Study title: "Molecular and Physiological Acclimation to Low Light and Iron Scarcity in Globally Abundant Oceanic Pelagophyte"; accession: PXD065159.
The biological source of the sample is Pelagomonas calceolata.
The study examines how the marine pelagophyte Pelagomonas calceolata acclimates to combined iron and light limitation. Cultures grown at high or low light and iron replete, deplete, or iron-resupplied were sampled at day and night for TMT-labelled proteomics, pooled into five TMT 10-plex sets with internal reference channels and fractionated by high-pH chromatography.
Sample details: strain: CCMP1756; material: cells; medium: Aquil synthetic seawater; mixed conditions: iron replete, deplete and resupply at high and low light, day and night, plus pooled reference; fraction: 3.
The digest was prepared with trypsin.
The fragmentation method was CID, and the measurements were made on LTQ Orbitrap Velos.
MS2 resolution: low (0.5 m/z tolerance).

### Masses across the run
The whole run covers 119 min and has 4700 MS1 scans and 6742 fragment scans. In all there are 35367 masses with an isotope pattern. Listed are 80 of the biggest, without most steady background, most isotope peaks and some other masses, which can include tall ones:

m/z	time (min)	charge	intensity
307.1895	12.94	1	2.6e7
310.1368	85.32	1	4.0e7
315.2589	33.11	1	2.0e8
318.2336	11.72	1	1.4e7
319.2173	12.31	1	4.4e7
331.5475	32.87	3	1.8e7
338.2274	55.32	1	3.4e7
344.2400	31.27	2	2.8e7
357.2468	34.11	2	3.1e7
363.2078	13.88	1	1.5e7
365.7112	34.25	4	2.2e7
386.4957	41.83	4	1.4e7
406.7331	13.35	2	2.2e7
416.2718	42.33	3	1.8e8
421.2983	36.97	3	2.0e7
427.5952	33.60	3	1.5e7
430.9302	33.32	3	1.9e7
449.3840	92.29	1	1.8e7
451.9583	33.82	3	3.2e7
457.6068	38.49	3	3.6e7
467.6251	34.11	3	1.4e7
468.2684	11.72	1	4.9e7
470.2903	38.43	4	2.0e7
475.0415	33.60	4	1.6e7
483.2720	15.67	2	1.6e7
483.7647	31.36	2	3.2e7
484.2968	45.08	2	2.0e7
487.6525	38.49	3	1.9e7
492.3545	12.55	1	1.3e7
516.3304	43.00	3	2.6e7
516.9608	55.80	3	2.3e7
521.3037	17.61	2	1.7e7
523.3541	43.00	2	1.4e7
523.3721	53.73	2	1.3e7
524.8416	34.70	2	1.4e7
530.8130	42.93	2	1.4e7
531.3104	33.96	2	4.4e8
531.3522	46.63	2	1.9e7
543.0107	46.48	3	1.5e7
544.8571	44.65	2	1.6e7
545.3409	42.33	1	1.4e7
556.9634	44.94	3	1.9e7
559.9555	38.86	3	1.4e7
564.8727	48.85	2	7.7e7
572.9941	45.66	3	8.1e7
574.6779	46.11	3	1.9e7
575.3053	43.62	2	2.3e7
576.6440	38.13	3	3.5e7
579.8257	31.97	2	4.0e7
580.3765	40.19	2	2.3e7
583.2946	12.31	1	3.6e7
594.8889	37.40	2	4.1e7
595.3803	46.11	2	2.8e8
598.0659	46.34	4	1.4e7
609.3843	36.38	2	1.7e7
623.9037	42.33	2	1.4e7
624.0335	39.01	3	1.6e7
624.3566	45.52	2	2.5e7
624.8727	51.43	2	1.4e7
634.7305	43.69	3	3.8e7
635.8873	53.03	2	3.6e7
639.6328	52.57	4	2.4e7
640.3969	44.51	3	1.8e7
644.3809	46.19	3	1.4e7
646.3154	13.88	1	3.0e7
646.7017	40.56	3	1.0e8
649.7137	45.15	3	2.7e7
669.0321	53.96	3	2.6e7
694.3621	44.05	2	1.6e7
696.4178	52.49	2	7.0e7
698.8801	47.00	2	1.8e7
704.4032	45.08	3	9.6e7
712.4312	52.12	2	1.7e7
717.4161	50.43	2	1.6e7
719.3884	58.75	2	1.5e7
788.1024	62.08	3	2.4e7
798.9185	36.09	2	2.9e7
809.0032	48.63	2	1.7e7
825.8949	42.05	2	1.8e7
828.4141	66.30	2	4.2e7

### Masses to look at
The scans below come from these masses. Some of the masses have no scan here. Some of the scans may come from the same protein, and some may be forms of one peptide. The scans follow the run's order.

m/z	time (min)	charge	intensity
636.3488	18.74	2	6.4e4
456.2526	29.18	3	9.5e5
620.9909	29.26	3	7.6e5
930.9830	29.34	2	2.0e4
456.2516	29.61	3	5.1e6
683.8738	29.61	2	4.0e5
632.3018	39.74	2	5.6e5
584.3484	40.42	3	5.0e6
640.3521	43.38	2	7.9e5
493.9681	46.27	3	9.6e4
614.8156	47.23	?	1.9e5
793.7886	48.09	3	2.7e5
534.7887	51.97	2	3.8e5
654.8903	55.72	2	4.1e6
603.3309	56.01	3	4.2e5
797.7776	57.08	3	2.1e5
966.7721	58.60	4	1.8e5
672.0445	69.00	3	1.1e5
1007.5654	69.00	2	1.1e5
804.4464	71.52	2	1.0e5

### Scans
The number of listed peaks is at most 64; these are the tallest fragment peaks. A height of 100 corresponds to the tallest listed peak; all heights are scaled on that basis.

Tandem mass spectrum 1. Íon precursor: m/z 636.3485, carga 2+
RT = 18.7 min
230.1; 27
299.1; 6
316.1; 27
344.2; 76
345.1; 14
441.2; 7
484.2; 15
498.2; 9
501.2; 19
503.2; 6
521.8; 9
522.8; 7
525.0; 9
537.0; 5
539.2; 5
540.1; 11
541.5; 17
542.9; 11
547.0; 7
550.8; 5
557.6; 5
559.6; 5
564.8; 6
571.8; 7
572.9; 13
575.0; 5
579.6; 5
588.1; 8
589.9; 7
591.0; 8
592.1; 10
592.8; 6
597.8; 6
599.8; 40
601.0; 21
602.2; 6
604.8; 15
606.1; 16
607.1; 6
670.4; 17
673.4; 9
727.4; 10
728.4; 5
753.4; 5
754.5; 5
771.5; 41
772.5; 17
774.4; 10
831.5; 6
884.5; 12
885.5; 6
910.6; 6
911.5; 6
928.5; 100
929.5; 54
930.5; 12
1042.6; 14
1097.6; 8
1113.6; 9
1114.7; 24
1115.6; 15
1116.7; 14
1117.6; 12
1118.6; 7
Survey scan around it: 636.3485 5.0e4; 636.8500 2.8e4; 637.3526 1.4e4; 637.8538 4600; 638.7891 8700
Match: (tmt)-NPGTATPTQR
Chance of being right: 0.99
From: Uncharacterized protein (PECAL_6P14760, A0A8J2T2T2)
Interpreted peaks:
230.1; 27 n/a
299.1; 6 n/a
316.1; 27 a1
344.2; 76 b1
345.1; 14 n/a
441.2; 7 b2
484.2; 15 y4-NH3
498.2; 9 b3
501.2; 19 y4
503.2; 6 n/a
521.8; 9 n/a
522.8; 7 n/a
525.0; 9 n/a
537.0; 5 n/a
539.2; 5 n/a
540.1; 11 n/a
541.5; 17 n/a
542.9; 11 n/a
547.0; 7 n/a
550.8; 5 n/a
557.6; 5 n/a
559.6; 5 n/a
564.8; 6 n/a
571.8; 7 n/a
572.9; 13 n/a
575.0; 5 n/a
579.6; 5 n/a
588.1; 8 n/a
589.9; 7 n/a
591.0; 8 n/a
592.1; 10 n/a
592.8; 6 n/a
597.8; 6 n/a
599.8; 40 n/a
601.0; 21 n/a
602.2; 6 y5
604.8; 15 n/a
606.1; 16 n/a
607.1; 6 n/a
670.4; 17 b5
673.4; 9 y6
727.4; 10 n/a
728.4; 5 n/a
753.4; 5 b6-H2O
754.5; 5 n/a
771.5; 41 b6
772.5; 17 b6+i
774.4; 10 y7
831.5; 6 y8
884.5; 12 n/a
885.5; 6 n/a
910.6; 6 y9-H2O
911.5; 6 n/a
928.5; 100 y9
929.5; 54 y9+i
930.5; 12 n/a
1042.6; 14 n/a
1097.6; 8 b9
1113.6; 9 n/a
1114.7; 24 n/a
1115.6; 15 n/a
1116.7; 14 n/a
1117.6; 12 n/a
1118.6; 7 n/a

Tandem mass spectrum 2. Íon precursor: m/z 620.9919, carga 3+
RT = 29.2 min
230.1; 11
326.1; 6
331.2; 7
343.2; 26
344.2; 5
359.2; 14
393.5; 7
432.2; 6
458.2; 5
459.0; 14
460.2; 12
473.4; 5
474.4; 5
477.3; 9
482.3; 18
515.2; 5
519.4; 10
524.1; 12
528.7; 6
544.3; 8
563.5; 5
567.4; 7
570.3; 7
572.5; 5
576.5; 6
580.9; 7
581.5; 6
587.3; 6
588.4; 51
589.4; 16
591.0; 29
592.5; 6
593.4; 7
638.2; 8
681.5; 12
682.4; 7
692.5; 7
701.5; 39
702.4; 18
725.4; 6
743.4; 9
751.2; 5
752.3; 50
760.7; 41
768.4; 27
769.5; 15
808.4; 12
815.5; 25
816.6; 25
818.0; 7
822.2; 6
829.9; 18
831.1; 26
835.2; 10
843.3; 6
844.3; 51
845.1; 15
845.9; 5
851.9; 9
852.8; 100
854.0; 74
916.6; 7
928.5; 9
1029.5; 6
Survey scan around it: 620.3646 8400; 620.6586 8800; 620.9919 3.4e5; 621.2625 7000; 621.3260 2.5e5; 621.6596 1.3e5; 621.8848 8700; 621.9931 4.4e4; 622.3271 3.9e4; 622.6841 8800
Match: (tmt)-ETQLNTC(cam)SAQRPAR
Chance of being right: 0.99
From: Transmembrane 9 superfamily member (PECAL_4P16860, A0A8J2WZ90)
Interpreted peaks:
230.1; 11 n/a
326.1; 6 n/a
331.2; 7 a1
343.2; 26 y3
344.2; 5 n/a
359.2; 14 b1
393.5; 7 y7²⁺
432.2; 6 a2
458.2; 5 n/a
459.0; 14 b6²⁺
460.2; 12 n/a
473.4; 5 y8²⁺
474.4; 5 n/a
477.3; 9 n/a
482.3; 18 y4-NH3
515.2; 5 n/a
519.4; 10 n/a
524.1; 12 y9²⁺
528.7; 6 n/a
544.3; 8 n/a
563.5; 5 n/a
567.4; 7 n/a
570.3; 7 b3-H2O
572.5; 5 n/a
576.5; 6 n/a
580.9; 7 y10²⁺
581.5; 6 n/a
587.3; 6 n/a
588.4; 51 b3
589.4; 16 b3+i
591.0; 29 n/a
592.5; 6 n/a
593.4; 7 n/a
638.2; 8 n/a
681.5; 12 n/a
682.4; 7 n/a
692.5; 7 n/a
701.5; 39 b4 or y12²⁺
702.4; 18 n/a
725.4; 6 n/a
743.4; 9 n/a
751.2; 5 n/a
752.3; 50 y13²⁺
760.7; 41 n/a
768.4; 27 y7-NH3
769.5; 15 y7-NH3+i
808.4; 12 b12²⁺
815.5; 25 b5
816.6; 25 n/a
818.0; 7 n/a
822.2; 6 n/a
829.9; 18 n/a
831.1; 26 n/a
835.2; 10 n/a
843.3; 6 n/a
844.3; 51 b13²⁺
845.1; 15 n/a
845.9; 5 n/a
851.9; 9 n/a
852.8; 100 n/a
854.0; 74 n/a
916.6; 7 b6
928.5; 9 n/a
1029.5; 6 y9-NH3

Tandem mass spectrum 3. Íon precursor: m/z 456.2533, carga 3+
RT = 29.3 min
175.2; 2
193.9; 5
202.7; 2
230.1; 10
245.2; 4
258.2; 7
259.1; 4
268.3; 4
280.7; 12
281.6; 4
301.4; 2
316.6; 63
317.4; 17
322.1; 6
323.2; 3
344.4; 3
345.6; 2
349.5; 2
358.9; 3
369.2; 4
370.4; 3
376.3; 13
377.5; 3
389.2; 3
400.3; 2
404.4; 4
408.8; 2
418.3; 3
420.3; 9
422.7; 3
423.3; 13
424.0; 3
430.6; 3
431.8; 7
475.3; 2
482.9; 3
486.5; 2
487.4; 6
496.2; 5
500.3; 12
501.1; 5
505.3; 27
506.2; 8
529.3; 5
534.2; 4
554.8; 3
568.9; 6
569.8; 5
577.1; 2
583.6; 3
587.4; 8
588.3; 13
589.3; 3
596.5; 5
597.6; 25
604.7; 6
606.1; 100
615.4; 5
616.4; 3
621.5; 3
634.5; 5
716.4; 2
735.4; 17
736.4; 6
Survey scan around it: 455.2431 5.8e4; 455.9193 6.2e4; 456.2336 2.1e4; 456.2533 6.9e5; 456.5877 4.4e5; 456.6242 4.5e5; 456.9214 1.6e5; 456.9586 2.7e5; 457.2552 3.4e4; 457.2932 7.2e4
Match: (tmt)-RMDTEEK(tmt)
Chance of being right: 0.99
From: Plastid light harvesting protein (PECAL_6P01390, A0A8J2X345)
Interpreted peaks:
175.2; 2 n/a
193.9; 5 n/a
202.7; 2 n/a
230.1; 10 n/a
245.2; 4 n/a
258.2; 7 n/a
259.1; 4 n/a
268.3; 4 n/a
280.7; 12 n/a
281.6; 4 n/a
301.4; 2 n/a
316.6; 63 b3²⁺
317.4; 17 n/a
322.1; 6 n/a
323.2; 3 n/a
344.4; 3 n/a
345.6; 2 n/a
349.5; 2 n/a
358.9; 3 n/a
369.2; 4 n/a
370.4; 3 n/a
376.3; 13 y1
377.5; 3 y1+i
389.2; 3 n/a
400.3; 2 n/a
404.4; 4 n/a
408.8; 2 n/a
418.3; 3 n/a
420.3; 9 n/a
422.7; 3 n/a
423.3; 13 n/a
424.0; 3 n/a
430.6; 3 n/a
431.8; 7 n/a
475.3; 2 n/a
482.9; 3 n/a
486.5; 2 n/a
487.4; 6 n/a
496.2; 5 n/a
500.3; 12 b2-NH3
501.1; 5 n/a
505.3; 27 y2
506.2; 8 y2+i
529.3; 5 n/a
534.2; 4 n/a
554.8; 3 n/a
568.9; 6 n/a
569.8; 5 n/a
577.1; 2 n/a
583.6; 3 n/a
587.4; 8 n/a
588.3; 13 n/a
589.3; 3 n/a
596.5; 5 n/a
597.6; 25 n/a
604.7; 6 n/a
606.1; 100 n/a
615.4; 5 n/a
616.4; 3 n/a
621.5; 3 n/a
634.5; 5 y3
716.4; 2 n/a
735.4; 17 y4
736.4; 6 y4+i

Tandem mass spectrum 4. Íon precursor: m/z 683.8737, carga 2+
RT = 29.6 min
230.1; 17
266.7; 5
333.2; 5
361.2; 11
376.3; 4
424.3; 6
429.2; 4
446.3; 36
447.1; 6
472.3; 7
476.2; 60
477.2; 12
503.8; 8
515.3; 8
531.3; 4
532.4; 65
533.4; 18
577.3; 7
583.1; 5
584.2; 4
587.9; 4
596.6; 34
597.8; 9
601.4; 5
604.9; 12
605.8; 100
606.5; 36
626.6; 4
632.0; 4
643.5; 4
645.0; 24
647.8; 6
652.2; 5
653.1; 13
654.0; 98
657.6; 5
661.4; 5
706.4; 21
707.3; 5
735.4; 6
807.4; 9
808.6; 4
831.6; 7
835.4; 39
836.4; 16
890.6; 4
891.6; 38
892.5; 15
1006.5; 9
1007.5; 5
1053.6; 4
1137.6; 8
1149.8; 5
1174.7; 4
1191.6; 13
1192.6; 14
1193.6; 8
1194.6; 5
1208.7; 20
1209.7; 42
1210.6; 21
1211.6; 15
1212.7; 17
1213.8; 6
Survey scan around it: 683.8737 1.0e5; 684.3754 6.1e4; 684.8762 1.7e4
Match: (tmt)-MDTEEK(tmt)R
Chance of being right: 0.98
From: Plastid light harvesting protein (PECAL_6P01390, A0A8J2X345)
Interpreted peaks:
230.1; 17 n/a
266.7; 5 n/a
333.2; 5 a1
361.2; 11 b1
376.3; 4 n/a
424.3; 6 n/a
429.2; 4 n/a
446.3; 36 y5²⁺
447.1; 6 n/a
472.3; 7 n/a
476.2; 60 b2
477.2; 12 b2+i
503.8; 8 y6²⁺
515.3; 8 y2-NH3
531.3; 4 n/a
532.4; 65 y2
533.4; 18 y2+i
577.3; 7 b3
583.1; 5 n/a
584.2; 4 n/a
587.9; 4 n/a
596.6; 34 n/a
597.8; 9 n/a
601.4; 5 n/a
604.9; 12 n/a
605.8; 100 n/a
606.5; 36 n/a
626.6; 4 n/a
632.0; 4 n/a
643.5; 4 y3-H2O
645.0; 24 n/a
647.8; 6 n/a
652.2; 5 n/a
653.1; 13 n/a
654.0; 98 n/a
657.6; 5 n/a
661.4; 5 y3
706.4; 21 b4
707.3; 5 b4+i
735.4; 6 n/a
807.4; 9 a5
808.6; 4 n/a
831.6; 7 n/a
835.4; 39 b5
836.4; 16 b5+i
890.6; 4 n/a
891.6; 38 y5
892.5; 15 y5+i
1006.5; 9 y6
1007.5; 5 y6+i
1053.6; 4 n/a
1137.6; 8 n/a
1149.8; 5 n/a
1174.7; 4 b6-H2O
1191.6; 13 n/a
1192.6; 14 b6
1193.6; 8 b6+i
1194.6; 5 n/a
1208.7; 20 n/a
1209.7; 42 n/a
1210.6; 21 n/a
1211.6; 15 n/a
1212.7; 17 n/a
1213.8; 6 n/a

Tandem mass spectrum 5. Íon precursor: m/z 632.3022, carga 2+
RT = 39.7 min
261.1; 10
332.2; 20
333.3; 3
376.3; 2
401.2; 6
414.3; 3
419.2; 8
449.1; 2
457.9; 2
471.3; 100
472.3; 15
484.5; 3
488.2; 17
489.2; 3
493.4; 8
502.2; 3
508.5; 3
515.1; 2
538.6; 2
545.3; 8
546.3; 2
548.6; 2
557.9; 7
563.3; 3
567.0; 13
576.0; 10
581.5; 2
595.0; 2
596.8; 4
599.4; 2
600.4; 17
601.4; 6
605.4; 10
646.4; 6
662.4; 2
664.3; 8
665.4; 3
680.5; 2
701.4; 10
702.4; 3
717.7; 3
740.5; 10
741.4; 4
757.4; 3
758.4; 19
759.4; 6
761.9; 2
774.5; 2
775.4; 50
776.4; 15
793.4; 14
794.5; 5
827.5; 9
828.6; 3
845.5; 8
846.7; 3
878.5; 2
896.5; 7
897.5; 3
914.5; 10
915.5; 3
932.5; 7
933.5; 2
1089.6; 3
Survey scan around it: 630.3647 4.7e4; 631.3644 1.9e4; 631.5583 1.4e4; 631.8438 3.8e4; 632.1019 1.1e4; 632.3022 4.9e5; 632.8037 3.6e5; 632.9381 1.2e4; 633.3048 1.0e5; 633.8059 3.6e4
Match: (ac)-AFASSGTEPAQR
Chance of being right: 0.99
From: Uncharacterized protein (PCAL00307_LOCUS5380, A0A7S3ZQ36)
Interpreted peaks:
261.1; 10 b2
332.2; 20 b3
333.3; 3 n/a
376.3; 2 n/a
401.2; 6 b4-H2O
414.3; 3 n/a
419.2; 8 b4
449.1; 2 n/a
457.9; 2 n/a
471.3; 100 y4
472.3; 15 y4+i
484.5; 3 n/a
488.2; 17 b5-H2O
489.2; 3 b5-H2O+i
493.4; 8 y10-H2O²⁺
502.2; 3 n/a
508.5; 3 n/a
515.1; 2 n/a
538.6; 2 n/a
545.3; 8 b6-H2O
546.3; 2 n/a
548.6; 2 n/a
557.9; 7 n/a
563.3; 3 b6
567.0; 13 y11-H2O²⁺
576.0; 10 y11²⁺
581.5; 2 n/a
595.0; 2 n/a
596.8; 4 n/a
599.4; 2 n/a
600.4; 17 y5
601.4; 6 y5+i
605.4; 10 n/a
646.4; 6 b7-H2O
662.4; 2 n/a
664.3; 8 b7
665.4; 3 b7+i
680.5; 2 n/a
701.4; 10 y6
702.4; 3 y6+i
717.7; 3 n/a
740.5; 10 y7-H2O
741.4; 4 n/a
757.4; 3 n/a
758.4; 19 y7
759.4; 6 y7+i
761.9; 2 n/a
774.5; 2 n/a
775.4; 50 b8-H2O
776.4; 15 b8-H2O+i
793.4; 14 b8
794.5; 5 b8+i
827.5; 9 y8-H2O
828.6; 3 y8-H2O+i
845.5; 8 y8
846.7; 3 n/a
878.5; 2 n/a
896.5; 7 n/a
897.5; 3 n/a
914.5; 10 y9-H2O
915.5; 3 n/a
932.5; 7 y9
933.5; 2 n/a
1089.6; 3 b11

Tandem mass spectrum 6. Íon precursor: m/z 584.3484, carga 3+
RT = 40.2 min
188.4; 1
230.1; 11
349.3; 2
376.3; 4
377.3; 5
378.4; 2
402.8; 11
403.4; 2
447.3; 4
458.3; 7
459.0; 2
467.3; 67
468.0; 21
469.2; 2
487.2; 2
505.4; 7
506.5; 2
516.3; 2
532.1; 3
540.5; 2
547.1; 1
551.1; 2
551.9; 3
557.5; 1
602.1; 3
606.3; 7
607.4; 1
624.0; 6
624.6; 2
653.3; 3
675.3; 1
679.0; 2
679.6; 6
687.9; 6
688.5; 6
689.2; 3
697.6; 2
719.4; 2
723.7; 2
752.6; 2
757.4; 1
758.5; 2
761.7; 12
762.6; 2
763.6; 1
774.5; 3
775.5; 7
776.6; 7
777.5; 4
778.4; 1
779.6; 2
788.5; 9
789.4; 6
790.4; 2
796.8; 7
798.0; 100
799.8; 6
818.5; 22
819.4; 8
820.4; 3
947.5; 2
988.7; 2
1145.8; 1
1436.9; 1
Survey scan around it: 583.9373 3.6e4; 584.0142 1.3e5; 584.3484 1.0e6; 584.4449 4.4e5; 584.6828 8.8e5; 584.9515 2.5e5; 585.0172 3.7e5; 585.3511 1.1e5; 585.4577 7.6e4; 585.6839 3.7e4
Match: (tmt)-FQTPDEK(tmt)AK(tmt)
Chance of being right: 0.99
From: 50S ribosomal protein L3, chloroplastic (PECAL_3P16720, A0A8J2SH30)
Interpreted peaks:
188.4; 1 n/a
230.1; 11 n/a
349.3; 2 n/a
376.3; 4 y1
377.3; 5 b1
378.4; 2 b1+i
402.8; 11 y3²⁺
403.4; 2 n/a
447.3; 4 y2
458.3; 7 n/a
459.0; 2 n/a
467.3; 67 y4²⁺
468.0; 21 n/a
469.2; 2 n/a
487.2; 2 n/a
505.4; 7 b2
506.5; 2 b2+i
516.3; 2 n/a
532.1; 3 n/a
540.5; 2 n/a
547.1; 1 n/a
551.1; 2 n/a
551.9; 3 n/a
557.5; 1 n/a
602.1; 3 n/a
606.3; 7 b3
607.4; 1 b3+i
624.0; 6 y7²⁺
624.6; 2 n/a
653.3; 3 n/a
675.3; 1 n/a
679.0; 2 y8-H2O²⁺
679.6; 6 n/a
687.9; 6 y8²⁺
688.5; 6 n/a
689.2; 3 n/a
697.6; 2 n/a
719.4; 2 n/a
723.7; 2 n/a
752.6; 2 n/a
757.4; 1 n/a
758.5; 2 n/a
761.7; 12 n/a
762.6; 2 n/a
763.6; 1 n/a
774.5; 3 n/a
775.5; 7 n/a
776.6; 7 n/a
777.5; 4 n/a
778.4; 1 n/a
779.6; 2 n/a
788.5; 9 n/a
789.4; 6 n/a
790.4; 2 n/a
796.8; 7 n/a
798.0; 100 n/a
799.8; 6 n/a
818.5; 22 b5
819.4; 8 b5+i
820.4; 3 n/a
947.5; 2 b6
988.7; 2 n/a
1145.8; 1 n/a
1436.9; 1 n/a

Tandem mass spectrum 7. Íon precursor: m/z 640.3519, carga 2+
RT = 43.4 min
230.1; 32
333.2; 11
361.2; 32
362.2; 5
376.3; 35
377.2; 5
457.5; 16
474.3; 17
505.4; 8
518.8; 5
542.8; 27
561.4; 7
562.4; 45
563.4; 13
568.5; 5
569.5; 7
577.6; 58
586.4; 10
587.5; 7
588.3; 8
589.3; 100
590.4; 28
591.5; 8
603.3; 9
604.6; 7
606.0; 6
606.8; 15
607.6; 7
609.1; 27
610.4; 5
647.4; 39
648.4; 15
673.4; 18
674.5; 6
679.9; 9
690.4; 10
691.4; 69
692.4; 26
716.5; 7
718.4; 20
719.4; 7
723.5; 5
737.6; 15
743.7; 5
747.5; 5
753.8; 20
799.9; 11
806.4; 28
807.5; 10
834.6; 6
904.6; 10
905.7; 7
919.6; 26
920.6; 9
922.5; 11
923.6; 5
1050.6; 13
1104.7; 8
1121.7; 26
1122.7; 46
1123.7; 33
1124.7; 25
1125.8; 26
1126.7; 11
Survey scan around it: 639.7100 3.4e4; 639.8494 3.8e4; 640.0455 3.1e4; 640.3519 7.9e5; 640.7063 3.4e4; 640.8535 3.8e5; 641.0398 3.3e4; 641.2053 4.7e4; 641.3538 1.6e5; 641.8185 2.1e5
Match: (tmt)-MLDEGEK(tmt)
Chance of being right: 0.99
From: H(+)-exporting diphosphatase (PCAL00307_LOCUS7108, A0A7S3ZRK8)
Interpreted peaks:
230.1; 32 n/a
333.2; 11 a1
361.2; 32 b1
362.2; 5 b1+i
376.3; 35 y1
377.2; 5 y1+i
457.5; 16 n/a
474.3; 17 b2
505.4; 8 y2
518.8; 5 n/a
542.8; 27 n/a
561.4; 7 a3
562.4; 45 y3
563.4; 13 y3+i
568.5; 5 n/a
569.5; 7 n/a
577.6; 58 n/a
586.4; 10 n/a
587.5; 7 n/a
588.3; 8 n/a
589.3; 100 b3
590.4; 28 b3+i
591.5; 8 n/a
603.3; 9 n/a
604.6; 7 n/a
606.0; 6 n/a
606.8; 15 n/a
607.6; 7 n/a
609.1; 27 n/a
610.4; 5 n/a
647.4; 39 n/a
648.4; 15 n/a
673.4; 18 y4-H2O
674.5; 6 y4-H2O+i
679.9; 9 n/a
690.4; 10 a4
691.4; 69 y4
692.4; 26 y4+i
716.5; 7 n/a
718.4; 20 b4
719.4; 7 b4+i
723.5; 5 n/a
737.6; 15 n/a
743.7; 5 n/a
747.5; 5 a5
753.8; 20 n/a
799.9; 11 n/a
806.4; 28 y5
807.5; 10 y5+i
834.6; 6 n/a
904.6; 10 b6
905.7; 7 b6+i
919.6; 26 y6
920.6; 9 y6+i
922.5; 11 n/a
923.6; 5 n/a
1050.6; 13 n/a
1104.7; 8 n/a
1121.7; 26 n/a
1122.7; 46 n/a
1123.7; 33 n/a
1124.7; 25 n/a
1125.8; 26 n/a
1126.7; 11 n/a

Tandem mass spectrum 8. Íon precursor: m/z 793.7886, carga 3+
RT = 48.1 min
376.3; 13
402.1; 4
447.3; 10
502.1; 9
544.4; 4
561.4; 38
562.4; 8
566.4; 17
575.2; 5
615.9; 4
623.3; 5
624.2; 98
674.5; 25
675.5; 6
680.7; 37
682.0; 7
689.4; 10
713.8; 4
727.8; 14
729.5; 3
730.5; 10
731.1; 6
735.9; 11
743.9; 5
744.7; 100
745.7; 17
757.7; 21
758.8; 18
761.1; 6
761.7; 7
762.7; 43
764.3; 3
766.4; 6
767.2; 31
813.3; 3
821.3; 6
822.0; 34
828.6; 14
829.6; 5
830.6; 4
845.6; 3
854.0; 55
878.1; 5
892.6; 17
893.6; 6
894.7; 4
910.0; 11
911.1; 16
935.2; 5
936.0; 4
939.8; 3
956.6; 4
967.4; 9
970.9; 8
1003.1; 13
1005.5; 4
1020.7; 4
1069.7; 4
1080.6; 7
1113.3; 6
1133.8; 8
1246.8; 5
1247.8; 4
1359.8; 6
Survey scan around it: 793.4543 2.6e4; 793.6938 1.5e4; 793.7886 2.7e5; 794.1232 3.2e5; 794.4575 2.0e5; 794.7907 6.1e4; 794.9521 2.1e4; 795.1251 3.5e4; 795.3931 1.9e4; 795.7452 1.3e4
Match: (tmt)-AK(tmt)TATAEDLQAM(ox)INAK(tmt)
Chance of being right: 0.99
From: Uncharacterized protein (PECAL_1P02270, A0A8J2SAP8)
Interpreted peaks:
376.3; 13 y1
402.1; 4 n/a
447.3; 10 y2
502.1; 9 b6²⁺
544.4; 4 y3-NH3
561.4; 38 y3
562.4; 8 y3+i
566.4; 17 b7²⁺
575.2; 5 n/a
615.9; 4 n/a
623.3; 5 n/a
624.2; 98 b8²⁺
674.5; 25 y4
675.5; 6 y4+i
680.7; 37 b9²⁺
682.0; 7 n/a
689.4; 10 y10²⁺
713.8; 4 n/a
727.8; 14 n/a
729.5; 3 n/a
730.5; 10 n/a
731.1; 6 n/a
735.9; 11 b10-NH3²⁺ or b10-H2O²⁺
743.9; 5 n/a
744.7; 100 b10²⁺
745.7; 17 n/a
757.7; 21 n/a
758.8; 18 n/a
761.1; 6 n/a
761.7; 7 n/a
762.7; 43 n/a
764.3; 3 n/a
766.4; 6 n/a
767.2; 31 n/a
813.3; 3 n/a
821.3; 6 n/a
822.0; 34 n/a
828.6; 14 n/a
829.6; 5 n/a
830.6; 4 n/a
845.6; 3 n/a
854.0; 55 b12²⁺
878.1; 5 n/a
892.6; 17 y6
893.6; 6 y6+i
894.7; 4 n/a
910.0; 11 b13²⁺
911.1; 16 n/a
935.2; 5 n/a
936.0; 4 n/a
939.8; 3 n/a
956.6; 4 n/a
967.4; 9 b14²⁺
970.9; 8 n/a
1003.1; 13 n/a
1005.5; 4 n/a
1020.7; 4 y7
1069.7; 4 n/a
1080.6; 7 n/a
1113.3; 6 n/a
1133.8; 8 y8
1246.8; 5 b8
1247.8; 4 b8+i
1359.8; 6 b9

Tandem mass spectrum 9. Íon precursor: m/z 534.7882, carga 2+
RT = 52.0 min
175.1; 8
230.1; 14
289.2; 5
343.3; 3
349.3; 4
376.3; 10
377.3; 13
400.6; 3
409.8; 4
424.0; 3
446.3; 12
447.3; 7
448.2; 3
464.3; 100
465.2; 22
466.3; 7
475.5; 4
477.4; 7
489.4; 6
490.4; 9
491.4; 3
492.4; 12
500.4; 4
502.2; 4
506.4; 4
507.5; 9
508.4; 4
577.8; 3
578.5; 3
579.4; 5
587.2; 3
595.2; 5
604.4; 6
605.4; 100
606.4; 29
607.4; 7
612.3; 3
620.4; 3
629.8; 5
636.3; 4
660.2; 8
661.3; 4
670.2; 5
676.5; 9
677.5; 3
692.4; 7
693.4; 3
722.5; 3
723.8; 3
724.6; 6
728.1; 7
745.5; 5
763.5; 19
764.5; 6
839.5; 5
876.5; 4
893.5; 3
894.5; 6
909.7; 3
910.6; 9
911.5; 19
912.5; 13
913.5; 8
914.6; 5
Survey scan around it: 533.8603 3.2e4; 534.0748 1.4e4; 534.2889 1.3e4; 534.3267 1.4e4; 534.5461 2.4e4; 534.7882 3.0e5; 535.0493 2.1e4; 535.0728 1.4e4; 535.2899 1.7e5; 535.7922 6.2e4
Match: (tmt)-FLDASMR
Chance of being right: 0.99
From: COP9 signalosome complex subunit 4 (PECAL_4P10270, A0A8J2SNR5)
Interpreted peaks:
175.1; 8 y1
230.1; 14 n/a
289.2; 5 y2-NH3
343.3; 3 n/a
349.3; 4 a1
376.3; 10 y3-NH3
377.3; 13 b1
400.6; 3 n/a
409.8; 4 n/a
424.0; 3 n/a
446.3; 12 y4-H2O
447.3; 7 n/a
448.2; 3 n/a
464.3; 100 y4
465.2; 22 y4+i
466.3; 7 n/a
475.5; 4 n/a
477.4; 7 n/a
489.4; 6 n/a
490.4; 9 b2
491.4; 3 b2+i
492.4; 12 n/a
500.4; 4 n/a
502.2; 4 n/a
506.4; 4 n/a
507.5; 9 n/a
508.4; 4 n/a
577.8; 3 n/a
578.5; 3 n/a
579.4; 5 y5
587.2; 3 n/a
595.2; 5 n/a
604.4; 6 n/a
605.4; 100 b3
606.4; 29 b3+i
607.4; 7 n/a
612.3; 3 n/a
620.4; 3 n/a
629.8; 5 n/a
636.3; 4 n/a
660.2; 8 n/a
661.3; 4 n/a
670.2; 5 n/a
676.5; 9 b4
677.5; 3 b4+i
692.4; 7 y6
693.4; 3 y6+i
722.5; 3 n/a
723.8; 3 n/a
724.6; 6 n/a
728.1; 7 n/a
745.5; 5 b5-H2O
763.5; 19 b5
764.5; 6 b5+i
839.5; 5 n/a
876.5; 4 b6-H2O
893.5; 3 n/a
894.5; 6 b6
909.7; 3 n/a
910.6; 9 n/a
911.5; 19 n/a
912.5; 13 n/a
913.5; 8 n/a
914.6; 5 n/a

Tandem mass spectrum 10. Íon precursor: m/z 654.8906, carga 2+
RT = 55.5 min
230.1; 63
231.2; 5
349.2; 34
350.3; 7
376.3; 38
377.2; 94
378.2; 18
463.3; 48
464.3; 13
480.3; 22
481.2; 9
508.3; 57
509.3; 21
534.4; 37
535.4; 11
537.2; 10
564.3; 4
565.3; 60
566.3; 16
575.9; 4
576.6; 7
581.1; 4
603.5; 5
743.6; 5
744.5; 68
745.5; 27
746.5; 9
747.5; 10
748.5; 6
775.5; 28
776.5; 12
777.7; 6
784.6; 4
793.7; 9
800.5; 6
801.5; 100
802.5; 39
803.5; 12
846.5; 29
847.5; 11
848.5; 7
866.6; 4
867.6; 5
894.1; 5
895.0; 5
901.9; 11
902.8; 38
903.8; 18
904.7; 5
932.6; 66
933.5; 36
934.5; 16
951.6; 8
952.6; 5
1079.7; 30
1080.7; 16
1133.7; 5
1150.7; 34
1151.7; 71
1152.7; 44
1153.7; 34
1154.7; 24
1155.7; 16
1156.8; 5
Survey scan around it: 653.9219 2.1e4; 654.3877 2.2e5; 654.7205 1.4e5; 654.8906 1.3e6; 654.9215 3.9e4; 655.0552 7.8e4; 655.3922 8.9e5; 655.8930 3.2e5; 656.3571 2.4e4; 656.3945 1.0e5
Match: (tmt)-FMGPLASK(tmt)
Chance of being right: 0.99
From: 50S ribosomal protein L3, chloroplastic (PECAL_3P16720, A0A8J2SH30)
Interpreted peaks:
230.1; 63 n/a
231.2; 5 n/a
349.2; 34 a1
350.3; 7 n/a
376.3; 38 y1
377.2; 94 b1
378.2; 18 b1+i
463.3; 48 y2
464.3; 13 y2+i
480.3; 22 a2
481.2; 9 n/a
508.3; 57 b2
509.3; 21 b2+i
534.4; 37 y3
535.4; 11 y3+i
537.2; 10 a3
564.3; 4 n/a
565.3; 60 b3
566.3; 16 b3+i
575.9; 4 n/a
576.6; 7 n/a
581.1; 4 n/a
603.5; 5 n/a
743.6; 5 n/a
744.5; 68 y5
745.5; 27 y5+i
746.5; 9 n/a
747.5; 10 a5
748.5; 6 n/a
775.5; 28 b5
776.5; 12 b5+i
777.7; 6 n/a
784.6; 4 y6-NH3
793.7; 9 n/a
800.5; 6 n/a
801.5; 100 y6
802.5; 39 y6+i
803.5; 12 n/a
846.5; 29 b6
847.5; 11 b6+i
848.5; 7 n/a
866.6; 4 n/a
867.6; 5 n/a
894.1; 5 n/a
895.0; 5 n/a
901.9; 11 n/a
902.8; 38 n/a
903.8; 18 n/a
904.7; 5 n/a
932.6; 66 y7
933.5; 36 n/a
934.5; 16 n/a
951.6; 8 n/a
952.6; 5 n/a
1079.7; 30 n/a
1080.7; 16 n/a
1133.7; 5 n/a
1150.7; 34 n/a
1151.7; 71 n/a
1152.7; 44 n/a
1153.7; 34 n/a
1154.7; 24 n/a
1155.7; 16 n/a
1156.8; 5 n/a

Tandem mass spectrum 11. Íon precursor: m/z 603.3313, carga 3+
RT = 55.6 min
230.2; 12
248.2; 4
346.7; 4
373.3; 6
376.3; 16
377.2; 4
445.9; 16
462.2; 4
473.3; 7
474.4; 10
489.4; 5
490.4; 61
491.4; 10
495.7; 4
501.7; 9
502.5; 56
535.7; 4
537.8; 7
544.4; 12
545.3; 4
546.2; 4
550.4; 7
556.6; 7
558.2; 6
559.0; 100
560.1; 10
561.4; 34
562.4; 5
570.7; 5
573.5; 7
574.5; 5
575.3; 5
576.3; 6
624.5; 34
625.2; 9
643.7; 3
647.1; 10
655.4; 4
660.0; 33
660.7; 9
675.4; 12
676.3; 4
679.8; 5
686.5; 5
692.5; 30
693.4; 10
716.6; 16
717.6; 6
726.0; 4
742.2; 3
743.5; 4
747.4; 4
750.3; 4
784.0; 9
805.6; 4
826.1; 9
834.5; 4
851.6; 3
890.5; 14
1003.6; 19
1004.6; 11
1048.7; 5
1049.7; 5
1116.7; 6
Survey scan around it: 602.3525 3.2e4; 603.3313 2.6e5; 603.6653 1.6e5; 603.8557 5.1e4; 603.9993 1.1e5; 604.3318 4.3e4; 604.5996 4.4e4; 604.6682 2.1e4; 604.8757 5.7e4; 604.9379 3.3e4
Match: (tmt)-ATGANMDLIMANK(tmt)
Chance of being right: 0.99
From: Meiosis-specific nuclear structural protein 1 (PCAL00307_LOCUS9944, A0A7S3ZUL3)
Interpreted peaks:
230.2; 12 b3²⁺
248.2; 4 n/a
346.7; 4 n/a
373.3; 6 n/a
376.3; 16 y1
377.2; 4 y1+i
445.9; 16 b7²⁺
462.2; 4 n/a
473.3; 7 y2-NH3
474.4; 10 n/a
489.4; 5 n/a
490.4; 61 y2
491.4; 10 y2+i
495.7; 4 n/a
501.7; 9 n/a
502.5; 56 b8²⁺
535.7; 4 n/a
537.8; 7 n/a
544.4; 12 y3-NH3
545.3; 4 y3-NH3+i
546.2; 4 n/a
550.4; 7 n/a
556.6; 7 n/a
558.2; 6 n/a
559.0; 100 b9²⁺
560.1; 10 n/a
561.4; 34 y3
562.4; 5 y3+i
570.7; 5 n/a
573.5; 7 n/a
574.5; 5 n/a
575.3; 5 n/a
576.3; 6 n/a
624.5; 34 b10²⁺
625.2; 9 n/a
643.7; 3 n/a
647.1; 10 n/a
655.4; 4 n/a
660.0; 33 b11²⁺
660.7; 9 n/a
675.4; 12 y10²⁺ or y4-NH3
676.3; 4 n/a
679.8; 5 n/a
686.5; 5 n/a
692.5; 30 y4
693.4; 10 y4+i
716.6; 16 n/a
717.6; 6 n/a
726.0; 4 n/a
742.2; 3 n/a
743.5; 4 n/a
747.4; 4 n/a
750.3; 4 n/a
784.0; 9 n/a
805.6; 4 y5
826.1; 9 n/a
834.5; 4 n/a
851.6; 3 n/a
890.5; 14 b7
1003.6; 19 b8
1004.6; 11 b8+i
1048.7; 5 n/a
1049.7; 5 n/a
1116.7; 6 b9

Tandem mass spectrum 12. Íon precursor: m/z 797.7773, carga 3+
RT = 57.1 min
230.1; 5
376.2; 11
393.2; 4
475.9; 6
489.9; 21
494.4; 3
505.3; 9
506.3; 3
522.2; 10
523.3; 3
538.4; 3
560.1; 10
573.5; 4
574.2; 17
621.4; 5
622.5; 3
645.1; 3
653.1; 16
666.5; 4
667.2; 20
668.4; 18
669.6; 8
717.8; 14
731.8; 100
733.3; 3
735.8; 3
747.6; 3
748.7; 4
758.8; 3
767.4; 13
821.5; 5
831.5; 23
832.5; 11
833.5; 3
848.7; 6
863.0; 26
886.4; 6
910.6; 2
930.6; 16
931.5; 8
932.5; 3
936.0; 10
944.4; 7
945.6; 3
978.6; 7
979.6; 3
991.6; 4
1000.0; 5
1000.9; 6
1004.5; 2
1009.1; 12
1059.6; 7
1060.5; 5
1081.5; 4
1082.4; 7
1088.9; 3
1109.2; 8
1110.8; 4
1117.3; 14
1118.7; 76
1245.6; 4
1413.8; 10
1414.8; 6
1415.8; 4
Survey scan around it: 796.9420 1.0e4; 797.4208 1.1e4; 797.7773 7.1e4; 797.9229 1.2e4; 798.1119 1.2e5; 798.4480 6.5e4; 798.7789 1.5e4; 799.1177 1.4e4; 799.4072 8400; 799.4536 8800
Match: (tmt)-YEVK(tmt)PAWEVYYEK(tmt)
Chance of being right: 0.99
From: SAM domain-containing protein (PECAL_5P27680, A0A8J2SYD0)
Interpreted peaks:
230.1; 5 n/a
376.2; 11 y1
393.2; 4 b1
475.9; 6 n/a
489.9; 21 b4²⁺
494.4; 3 n/a
505.3; 9 y2
506.3; 3 y2+i
522.2; 10 b2
523.3; 3 b2+i
538.4; 3 b5²⁺
560.1; 10 n/a
573.5; 4 n/a
574.2; 17 b6²⁺
621.4; 5 b3
622.5; 3 b3+i
645.1; 3 n/a
653.1; 16 n/a
666.5; 4 n/a
667.2; 20 y12³⁺ or b7²⁺
668.4; 18 y3
669.6; 8 y3+i
717.8; 14 n/a
731.8; 100 b8²⁺
733.3; 3 n/a
735.8; 3 n/a
747.6; 3 n/a
748.7; 4 n/a
758.8; 3 n/a
767.4; 13 n/a
821.5; 5 n/a
831.5; 23 y4
832.5; 11 y4+i
833.5; 3 n/a
848.7; 6 n/a
863.0; 26 n/a
886.4; 6 n/a
910.6; 2 n/a
930.6; 16 y5
931.5; 8 y5+i
932.5; 3 n/a
936.0; 10 y11²⁺ or b11-NH3²⁺
944.4; 7 n/a
945.6; 3 n/a
978.6; 7 b4
979.6; 3 b4+i
991.6; 4 n/a
1000.0; 5 n/a
1000.9; 6 n/a
1004.5; 2 n/a
1009.1; 12 n/a
1059.6; 7 y6
1060.5; 5 y6+i
1081.5; 4 n/a
1082.4; 7 n/a
1088.9; 3 n/a
1109.2; 8 n/a
1110.8; 4 n/a
1117.3; 14 n/a
1118.7; 76 a6
1245.6; 4 y7
1413.8; 10 y9
1414.8; 6 y9+i
1415.8; 4 n/a

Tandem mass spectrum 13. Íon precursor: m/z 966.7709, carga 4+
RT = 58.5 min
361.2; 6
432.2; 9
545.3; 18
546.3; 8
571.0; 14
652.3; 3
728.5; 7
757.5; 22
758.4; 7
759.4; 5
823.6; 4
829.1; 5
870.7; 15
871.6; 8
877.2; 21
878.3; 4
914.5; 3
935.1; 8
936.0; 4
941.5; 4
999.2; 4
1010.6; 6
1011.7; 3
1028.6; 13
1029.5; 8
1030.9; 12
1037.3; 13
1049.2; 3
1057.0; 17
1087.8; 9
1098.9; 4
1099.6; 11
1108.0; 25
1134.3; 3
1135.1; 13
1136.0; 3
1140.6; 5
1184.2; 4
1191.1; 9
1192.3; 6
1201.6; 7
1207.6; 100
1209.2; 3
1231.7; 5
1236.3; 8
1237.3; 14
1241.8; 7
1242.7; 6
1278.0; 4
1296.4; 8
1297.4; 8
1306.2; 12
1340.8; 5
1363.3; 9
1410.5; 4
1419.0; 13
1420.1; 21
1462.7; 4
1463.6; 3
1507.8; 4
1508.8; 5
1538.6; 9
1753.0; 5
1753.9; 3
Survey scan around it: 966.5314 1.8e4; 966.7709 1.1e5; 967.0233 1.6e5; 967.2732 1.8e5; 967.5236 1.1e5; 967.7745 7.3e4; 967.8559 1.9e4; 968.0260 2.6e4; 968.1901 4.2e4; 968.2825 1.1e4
Match: (tmt)-MALPDLASPEGATLASK(tmt)PGLTEDK(tmt)ATYSDAR
Chance of being right: 0.90
From: Thioredoxin domain-containing protein (PECAL_2P12430, A0A8J2SAF4)
Interpreted peaks:
361.2; 6 n/a
432.2; 9 b2
545.3; 18 b3
546.3; 8 b3+i
571.0; 14 y8²⁺
652.3; 3 n/a
728.5; 7 n/a
757.5; 22 b5
758.4; 7 b5+i
759.4; 5 n/a
823.6; 4 n/a
829.1; 5 n/a
870.7; 15 n/a
871.6; 8 n/a
877.2; 21 y14²⁺
878.3; 4 n/a
914.5; 3 n/a
935.1; 8 n/a
936.0; 4 n/a
941.5; 4 b7
999.2; 4 n/a
1010.6; 6 b8-H2O
1011.7; 3 b8-H2O+i
1028.6; 13 b8
1029.5; 8 b8+i
1030.9; 12 y26-H2O³⁺ or y26-NH3³⁺
1037.3; 13 n/a
1049.2; 3 n/a
1057.0; 17 b17²⁺
1087.8; 9 n/a
1098.9; 4 n/a
1099.6; 11 n/a
1108.0; 25 n/a
1134.3; 3 n/a
1135.1; 13 n/a
1136.0; 3 n/a
1140.6; 5 y8
1184.2; 4 n/a
1191.1; 9 y18²⁺
1192.3; 6 n/a
1201.6; 7 n/a
1207.6; 100 n/a
1209.2; 3 n/a
1231.7; 5 b21-H2O²⁺
1236.3; 8 n/a
1237.3; 14 n/a
1241.8; 7 y19²⁺
1242.7; 6 n/a
1278.0; 4 n/a
1296.4; 8 b22-H2O²⁺
1297.4; 8 n/a
1306.2; 12 y21²⁺
1340.8; 5 n/a
1363.3; 9 n/a
1410.5; 4 n/a
1419.0; 13 y23²⁺
1420.1; 21 n/a
1462.7; 4 n/a
1463.6; 3 n/a
1507.8; 4 n/a
1508.8; 5 n/a
1538.6; 9 n/a
1753.0; 5 n/a
1753.9; 3 n/a

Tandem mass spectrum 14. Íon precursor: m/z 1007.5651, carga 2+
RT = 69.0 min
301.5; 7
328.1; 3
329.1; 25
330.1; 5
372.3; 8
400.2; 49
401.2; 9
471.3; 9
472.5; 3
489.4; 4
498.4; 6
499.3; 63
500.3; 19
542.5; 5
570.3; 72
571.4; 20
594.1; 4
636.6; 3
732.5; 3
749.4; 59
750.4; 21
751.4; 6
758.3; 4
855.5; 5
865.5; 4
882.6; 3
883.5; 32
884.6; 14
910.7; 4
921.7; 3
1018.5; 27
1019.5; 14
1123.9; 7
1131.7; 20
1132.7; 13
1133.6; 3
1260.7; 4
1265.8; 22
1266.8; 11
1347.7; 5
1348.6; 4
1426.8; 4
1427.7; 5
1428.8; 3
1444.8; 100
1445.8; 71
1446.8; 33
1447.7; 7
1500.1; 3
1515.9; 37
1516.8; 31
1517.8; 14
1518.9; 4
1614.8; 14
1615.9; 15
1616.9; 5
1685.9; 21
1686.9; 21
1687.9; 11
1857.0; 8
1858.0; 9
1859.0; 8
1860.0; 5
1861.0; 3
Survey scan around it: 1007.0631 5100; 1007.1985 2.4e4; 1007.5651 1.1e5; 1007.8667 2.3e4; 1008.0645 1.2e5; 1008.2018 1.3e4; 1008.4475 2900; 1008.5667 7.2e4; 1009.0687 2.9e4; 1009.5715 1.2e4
Match: (tmt)-VAVAPSELPGDIFASVGR
Chance of being right: 0.99
From: Uncharacterized protein (PCAL00307_LOCUS13136, A0A7S3ZY09)
Interpreted peaks:
301.5; 7 n/a
328.1; 3 n/a
329.1; 25 b1
330.1; 5 n/a
372.3; 8 a2
400.2; 49 b2
401.2; 9 n/a
471.3; 9 a3 or y5-H2O
472.5; 3 n/a
489.4; 4 y5
498.4; 6 n/a
499.3; 63 b3
500.3; 19 b3+i
542.5; 5 a4
570.3; 72 b4
571.4; 20 b4+i
594.1; 4 n/a
636.6; 3 n/a
732.5; 3 y7-NH3
749.4; 59 y7
750.4; 21 y7+i
751.4; 6 n/a
758.3; 4 y15²⁺
855.5; 5 a7
865.5; 4 b7-H2O
882.6; 3 n/a
883.5; 32 b7
884.6; 14 b7+i
910.7; 4 n/a
921.7; 3 n/a
1018.5; 27 y10
1019.5; 14 y10+i
1123.9; 7 n/a
1131.7; 20 y11
1132.7; 13 n/a
1133.6; 3 n/a
1260.7; 4 y12
1265.8; 22 b11
1266.8; 11 b11+i
1347.7; 5 y13
1348.6; 4 y13+i
1426.8; 4 y14-H2O
1427.7; 5 y14-NH3
1428.8; 3 y14-NH3+i
1444.8; 100 y14
1445.8; 71 y14+i
1446.8; 33 n/a
1447.7; 7 n/a
1500.1; 3 n/a
1515.9; 37 y15
1516.8; 31 y15+i
1517.8; 14 n/a
1518.9; 4 n/a
1614.8; 14 y16
1615.9; 15 y16+i
1616.9; 5 n/a
1685.9; 21 y17
1686.9; 21 y17+i
1687.9; 11 n/a
1857.0; 8 n/a
1858.0; 9 n/a
1859.0; 8 n/a
1860.0; 5 n/a
1861.0; 3 n/a

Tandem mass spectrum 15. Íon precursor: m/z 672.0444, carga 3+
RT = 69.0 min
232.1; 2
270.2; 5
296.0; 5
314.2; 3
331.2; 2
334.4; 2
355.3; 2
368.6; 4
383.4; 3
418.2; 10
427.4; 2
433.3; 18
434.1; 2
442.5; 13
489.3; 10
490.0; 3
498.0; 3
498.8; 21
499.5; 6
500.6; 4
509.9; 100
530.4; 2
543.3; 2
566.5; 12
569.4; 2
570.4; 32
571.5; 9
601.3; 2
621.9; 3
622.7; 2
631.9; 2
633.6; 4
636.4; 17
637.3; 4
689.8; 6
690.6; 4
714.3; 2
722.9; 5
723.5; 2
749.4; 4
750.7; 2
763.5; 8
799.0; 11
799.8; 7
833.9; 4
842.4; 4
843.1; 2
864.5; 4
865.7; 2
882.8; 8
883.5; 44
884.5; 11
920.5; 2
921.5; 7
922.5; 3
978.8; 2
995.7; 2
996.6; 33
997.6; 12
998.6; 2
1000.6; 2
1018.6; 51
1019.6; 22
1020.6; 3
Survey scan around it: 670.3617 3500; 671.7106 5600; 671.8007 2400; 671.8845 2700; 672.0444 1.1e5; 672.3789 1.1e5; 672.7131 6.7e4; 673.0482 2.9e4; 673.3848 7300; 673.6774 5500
Same neutral mass as scan 14, in a different charge state and at about the same time. The peaks in common include that scan's b3, b4, b7, y5, y7 and y10.
Match: (tmt)-VAVAPSELPGDIFASVGR
Chance of being right: 0.99
From: Uncharacterized protein (PCAL00307_LOCUS13136, A0A7S3ZY09)
Interpreted peaks:
232.1; 2 y2
270.2; 5 n/a
296.0; 5 n/a
314.2; 3 y3-NH3
331.2; 2 y3
334.4; 2 n/a
355.3; 2 n/a
368.6; 4 n/a
383.4; 3 n/a
418.2; 10 y4
427.4; 2 n/a
433.3; 18 n/a
434.1; 2 n/a
442.5; 13 b7²⁺
489.3; 10 y5
490.0; 3 n/a
498.0; 3 n/a
498.8; 21 b8²⁺
499.5; 6 b3
500.6; 4 n/a
509.9; 100 y10²⁺
530.4; 2 n/a
543.3; 2 n/a
566.5; 12 y11²⁺
569.4; 2 n/a
570.4; 32 b4
571.5; 9 b4+i
601.3; 2 n/a
621.9; 3 n/a
622.7; 2 n/a
631.9; 2 n/a
633.6; 4 n/a
636.4; 17 y6
637.3; 4 y6+i
689.8; 6 n/a
690.6; 4 n/a
714.3; 2 n/a
722.9; 5 y14²⁺
723.5; 2 n/a
749.4; 4 y7
750.7; 2 n/a
763.5; 8 b13²⁺
799.0; 11 b14²⁺ or y16-H2O²⁺
799.8; 7 n/a
833.9; 4 n/a
842.4; 4 n/a
843.1; 2 n/a
864.5; 4 y8
865.7; 2 y8+i
882.8; 8 n/a
883.5; 44 b7
884.5; 11 b7+i
920.5; 2 b17²⁺
921.5; 7 y9
922.5; 3 y9+i
978.8; 2 n/a
995.7; 2 n/a
996.6; 33 b8
997.6; 12 b8+i
998.6; 2 n/a
1000.6; 2 n/a
1018.6; 51 y10
1019.6; 22 y10+i
1020.6; 3 n/a

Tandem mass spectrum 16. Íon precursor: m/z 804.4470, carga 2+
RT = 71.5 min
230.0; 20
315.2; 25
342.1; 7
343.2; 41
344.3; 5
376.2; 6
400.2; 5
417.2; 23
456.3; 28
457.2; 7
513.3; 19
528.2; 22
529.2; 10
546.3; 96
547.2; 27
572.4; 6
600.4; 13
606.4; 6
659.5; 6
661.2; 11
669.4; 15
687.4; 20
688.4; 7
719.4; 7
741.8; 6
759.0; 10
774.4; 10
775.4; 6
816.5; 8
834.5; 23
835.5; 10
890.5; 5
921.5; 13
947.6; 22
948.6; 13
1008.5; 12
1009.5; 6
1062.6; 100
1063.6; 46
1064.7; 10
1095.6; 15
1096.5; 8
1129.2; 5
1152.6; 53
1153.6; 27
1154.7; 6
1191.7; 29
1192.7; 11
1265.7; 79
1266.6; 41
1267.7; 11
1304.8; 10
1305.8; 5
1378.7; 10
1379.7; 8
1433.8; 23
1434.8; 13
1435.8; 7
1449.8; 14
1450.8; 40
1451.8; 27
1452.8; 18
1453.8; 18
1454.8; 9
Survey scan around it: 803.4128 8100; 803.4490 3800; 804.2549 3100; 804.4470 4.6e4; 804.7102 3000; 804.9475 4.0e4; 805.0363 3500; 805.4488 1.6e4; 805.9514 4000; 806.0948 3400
Match: (tmt)-ILGSSFLDELER
Chance of being right: 0.99
From: CRAL-TRIO domain-containing protein (PECAL_4P08220, A0A8J2WYJ6)
Interpreted peaks:
230.0; 20 n/a
315.2; 25 a1
342.1; 7 n/a
343.2; 41 b1
344.3; 5 n/a
376.2; 6 n/a
400.2; 5 y3-NH3
417.2; 23 y3
456.3; 28 b2
457.2; 7 b2+i
513.3; 19 b3
528.2; 22 y4-H2O
529.2; 10 n/a
546.3; 96 y4
547.2; 27 y4+i
572.4; 6 a4
600.4; 13 b4
606.4; 6 n/a
659.5; 6 a5
661.2; 11 y5
669.4; 15 b5-H2O
687.4; 20 b5
688.4; 7 b5+i
719.4; 7 n/a
741.8; 6 n/a
759.0; 10 n/a
774.4; 10 y6
775.4; 6 y6+i
816.5; 8 b6-H2O
834.5; 23 b6
835.5; 10 b6+i
890.5; 5 n/a
921.5; 13 y7
947.6; 22 b7
948.6; 13 b7+i
1008.5; 12 y8
1009.5; 6 y8+i
1062.6; 100 b8
1063.6; 46 b8+i
1064.7; 10 n/a
1095.6; 15 y9
1096.5; 8 y9+i
1129.2; 5 n/a
1152.6; 53 y10
1153.6; 27 y10+i
1154.7; 6 n/a
1191.7; 29 b9
1192.7; 11 b9+i
1265.7; 79 y11
1266.6; 41 y11+i
1267.7; 11 n/a
1304.8; 10 b10
1305.8; 5 b10+i
1378.7; 10 n/a
1379.7; 8 n/a
1433.8; 23 b11
1434.8; 13 b11+i
1435.8; 7 n/a
1449.8; 14 n/a
1450.8; 40 n/a
1451.8; 27 n/a
1452.8; 18 n/a
1453.8; 18 n/a
1454.8; 9 n/a

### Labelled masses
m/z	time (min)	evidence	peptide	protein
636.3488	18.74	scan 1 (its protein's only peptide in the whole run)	(tmt)-NPGTATPTQR	Uncharacterized protein (A0A8J2T2T2) (rests on one peptide)
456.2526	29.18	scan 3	(tmt)-RMDTEEK(tmt)	Plastid light harvesting protein (A0A8J2X345)
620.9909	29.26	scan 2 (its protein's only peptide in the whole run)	(tmt)-ETQLNTC(cam)SAQRPAR	Transmembrane 9 superfamily member (A0A8J2WZ90) (rests on one peptide)
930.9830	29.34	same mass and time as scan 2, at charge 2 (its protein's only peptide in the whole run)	(tmt)-ETQLNTC(cam)SAQRPAR	Transmembrane 9 superfamily member (A0A8J2WZ90) (rests on one peptide)
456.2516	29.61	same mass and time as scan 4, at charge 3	(tmt)-MDTEEK(tmt)R	Plastid light harvesting protein (A0A8J2X345)
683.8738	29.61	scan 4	(tmt)-MDTEEK(tmt)R	Plastid light harvesting protein (A0A8J2X345)
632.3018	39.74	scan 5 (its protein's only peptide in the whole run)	(ac)-AFASSGTEPAQR	Uncharacterized protein (A0A7S3ZQ36) (rests on one peptide)
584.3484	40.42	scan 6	(tmt)-FQTPDEK(tmt)AK(tmt)	50S ribosomal protein L3, chloroplastic (A0A8J2SH30)
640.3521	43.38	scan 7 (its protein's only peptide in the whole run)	(tmt)-MLDEGEK(tmt)	H(+)-exporting diphosphatase (A0A7S3ZRK8) (rests on one peptide)
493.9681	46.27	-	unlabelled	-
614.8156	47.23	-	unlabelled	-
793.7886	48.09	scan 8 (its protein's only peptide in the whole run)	(tmt)-AK(tmt)TATAEDLQAM(ox)INAK(tmt)	Uncharacterized protein (A0A8J2SAP8) (rests on one peptide)
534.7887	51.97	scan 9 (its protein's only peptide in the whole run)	(tmt)-FLDASMR	COP9 signalosome complex subunit 4 (A0A8J2SNR5) (rests on one peptide)
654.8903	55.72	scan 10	(tmt)-FMGPLASK(tmt)	50S ribosomal protein L3, chloroplastic (A0A8J2SH30)
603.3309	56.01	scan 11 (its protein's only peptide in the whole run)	(tmt)-ATGANMDLIMANK(tmt)	Meiosis-specific nuclear structural protein 1 (A0A7S3ZUL3) (rests on one peptide)
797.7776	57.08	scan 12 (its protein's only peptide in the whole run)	(tmt)-YEVK(tmt)PAWEVYYEK(tmt)	SAM domain-containing protein (A0A8J2SYD0) (rests on one peptide)
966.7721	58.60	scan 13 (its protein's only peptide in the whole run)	(tmt)-MALPDLASPEGATLASK(tmt)PGLTEDK(tmt)ATYSDAR	Thioredoxin domain-containing protein (A0A8J2SAF4) (rests on one peptide)
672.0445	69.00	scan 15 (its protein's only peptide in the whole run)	(tmt)-VAVAPSELPGDIFASVGR	Uncharacterized protein (A0A7S3ZY09) (rests on one peptide)
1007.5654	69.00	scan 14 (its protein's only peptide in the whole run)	(tmt)-VAVAPSELPGDIFASVGR	Uncharacterized protein (A0A7S3ZY09) (rests on one peptide)
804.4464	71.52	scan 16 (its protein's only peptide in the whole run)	(tmt)-ILGSSFLDELER	CRAL-TRIO domain-containing protein (A0A8J2WYJ6) (rests on one peptide)

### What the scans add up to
- Scans 3 and 4: 2 peptides of Plastid light harvesting protein (PECAL_6P01390, A0A8J2X345). These scans cover residues 189-196 of its 254 residues.
- Scans 6 and 10: 2 peptides of 50S ribosomal protein L3, chloroplastic (PECAL_3P16720, A0A8J2SH30). These scans cover residues 371-387 of its 390 residues.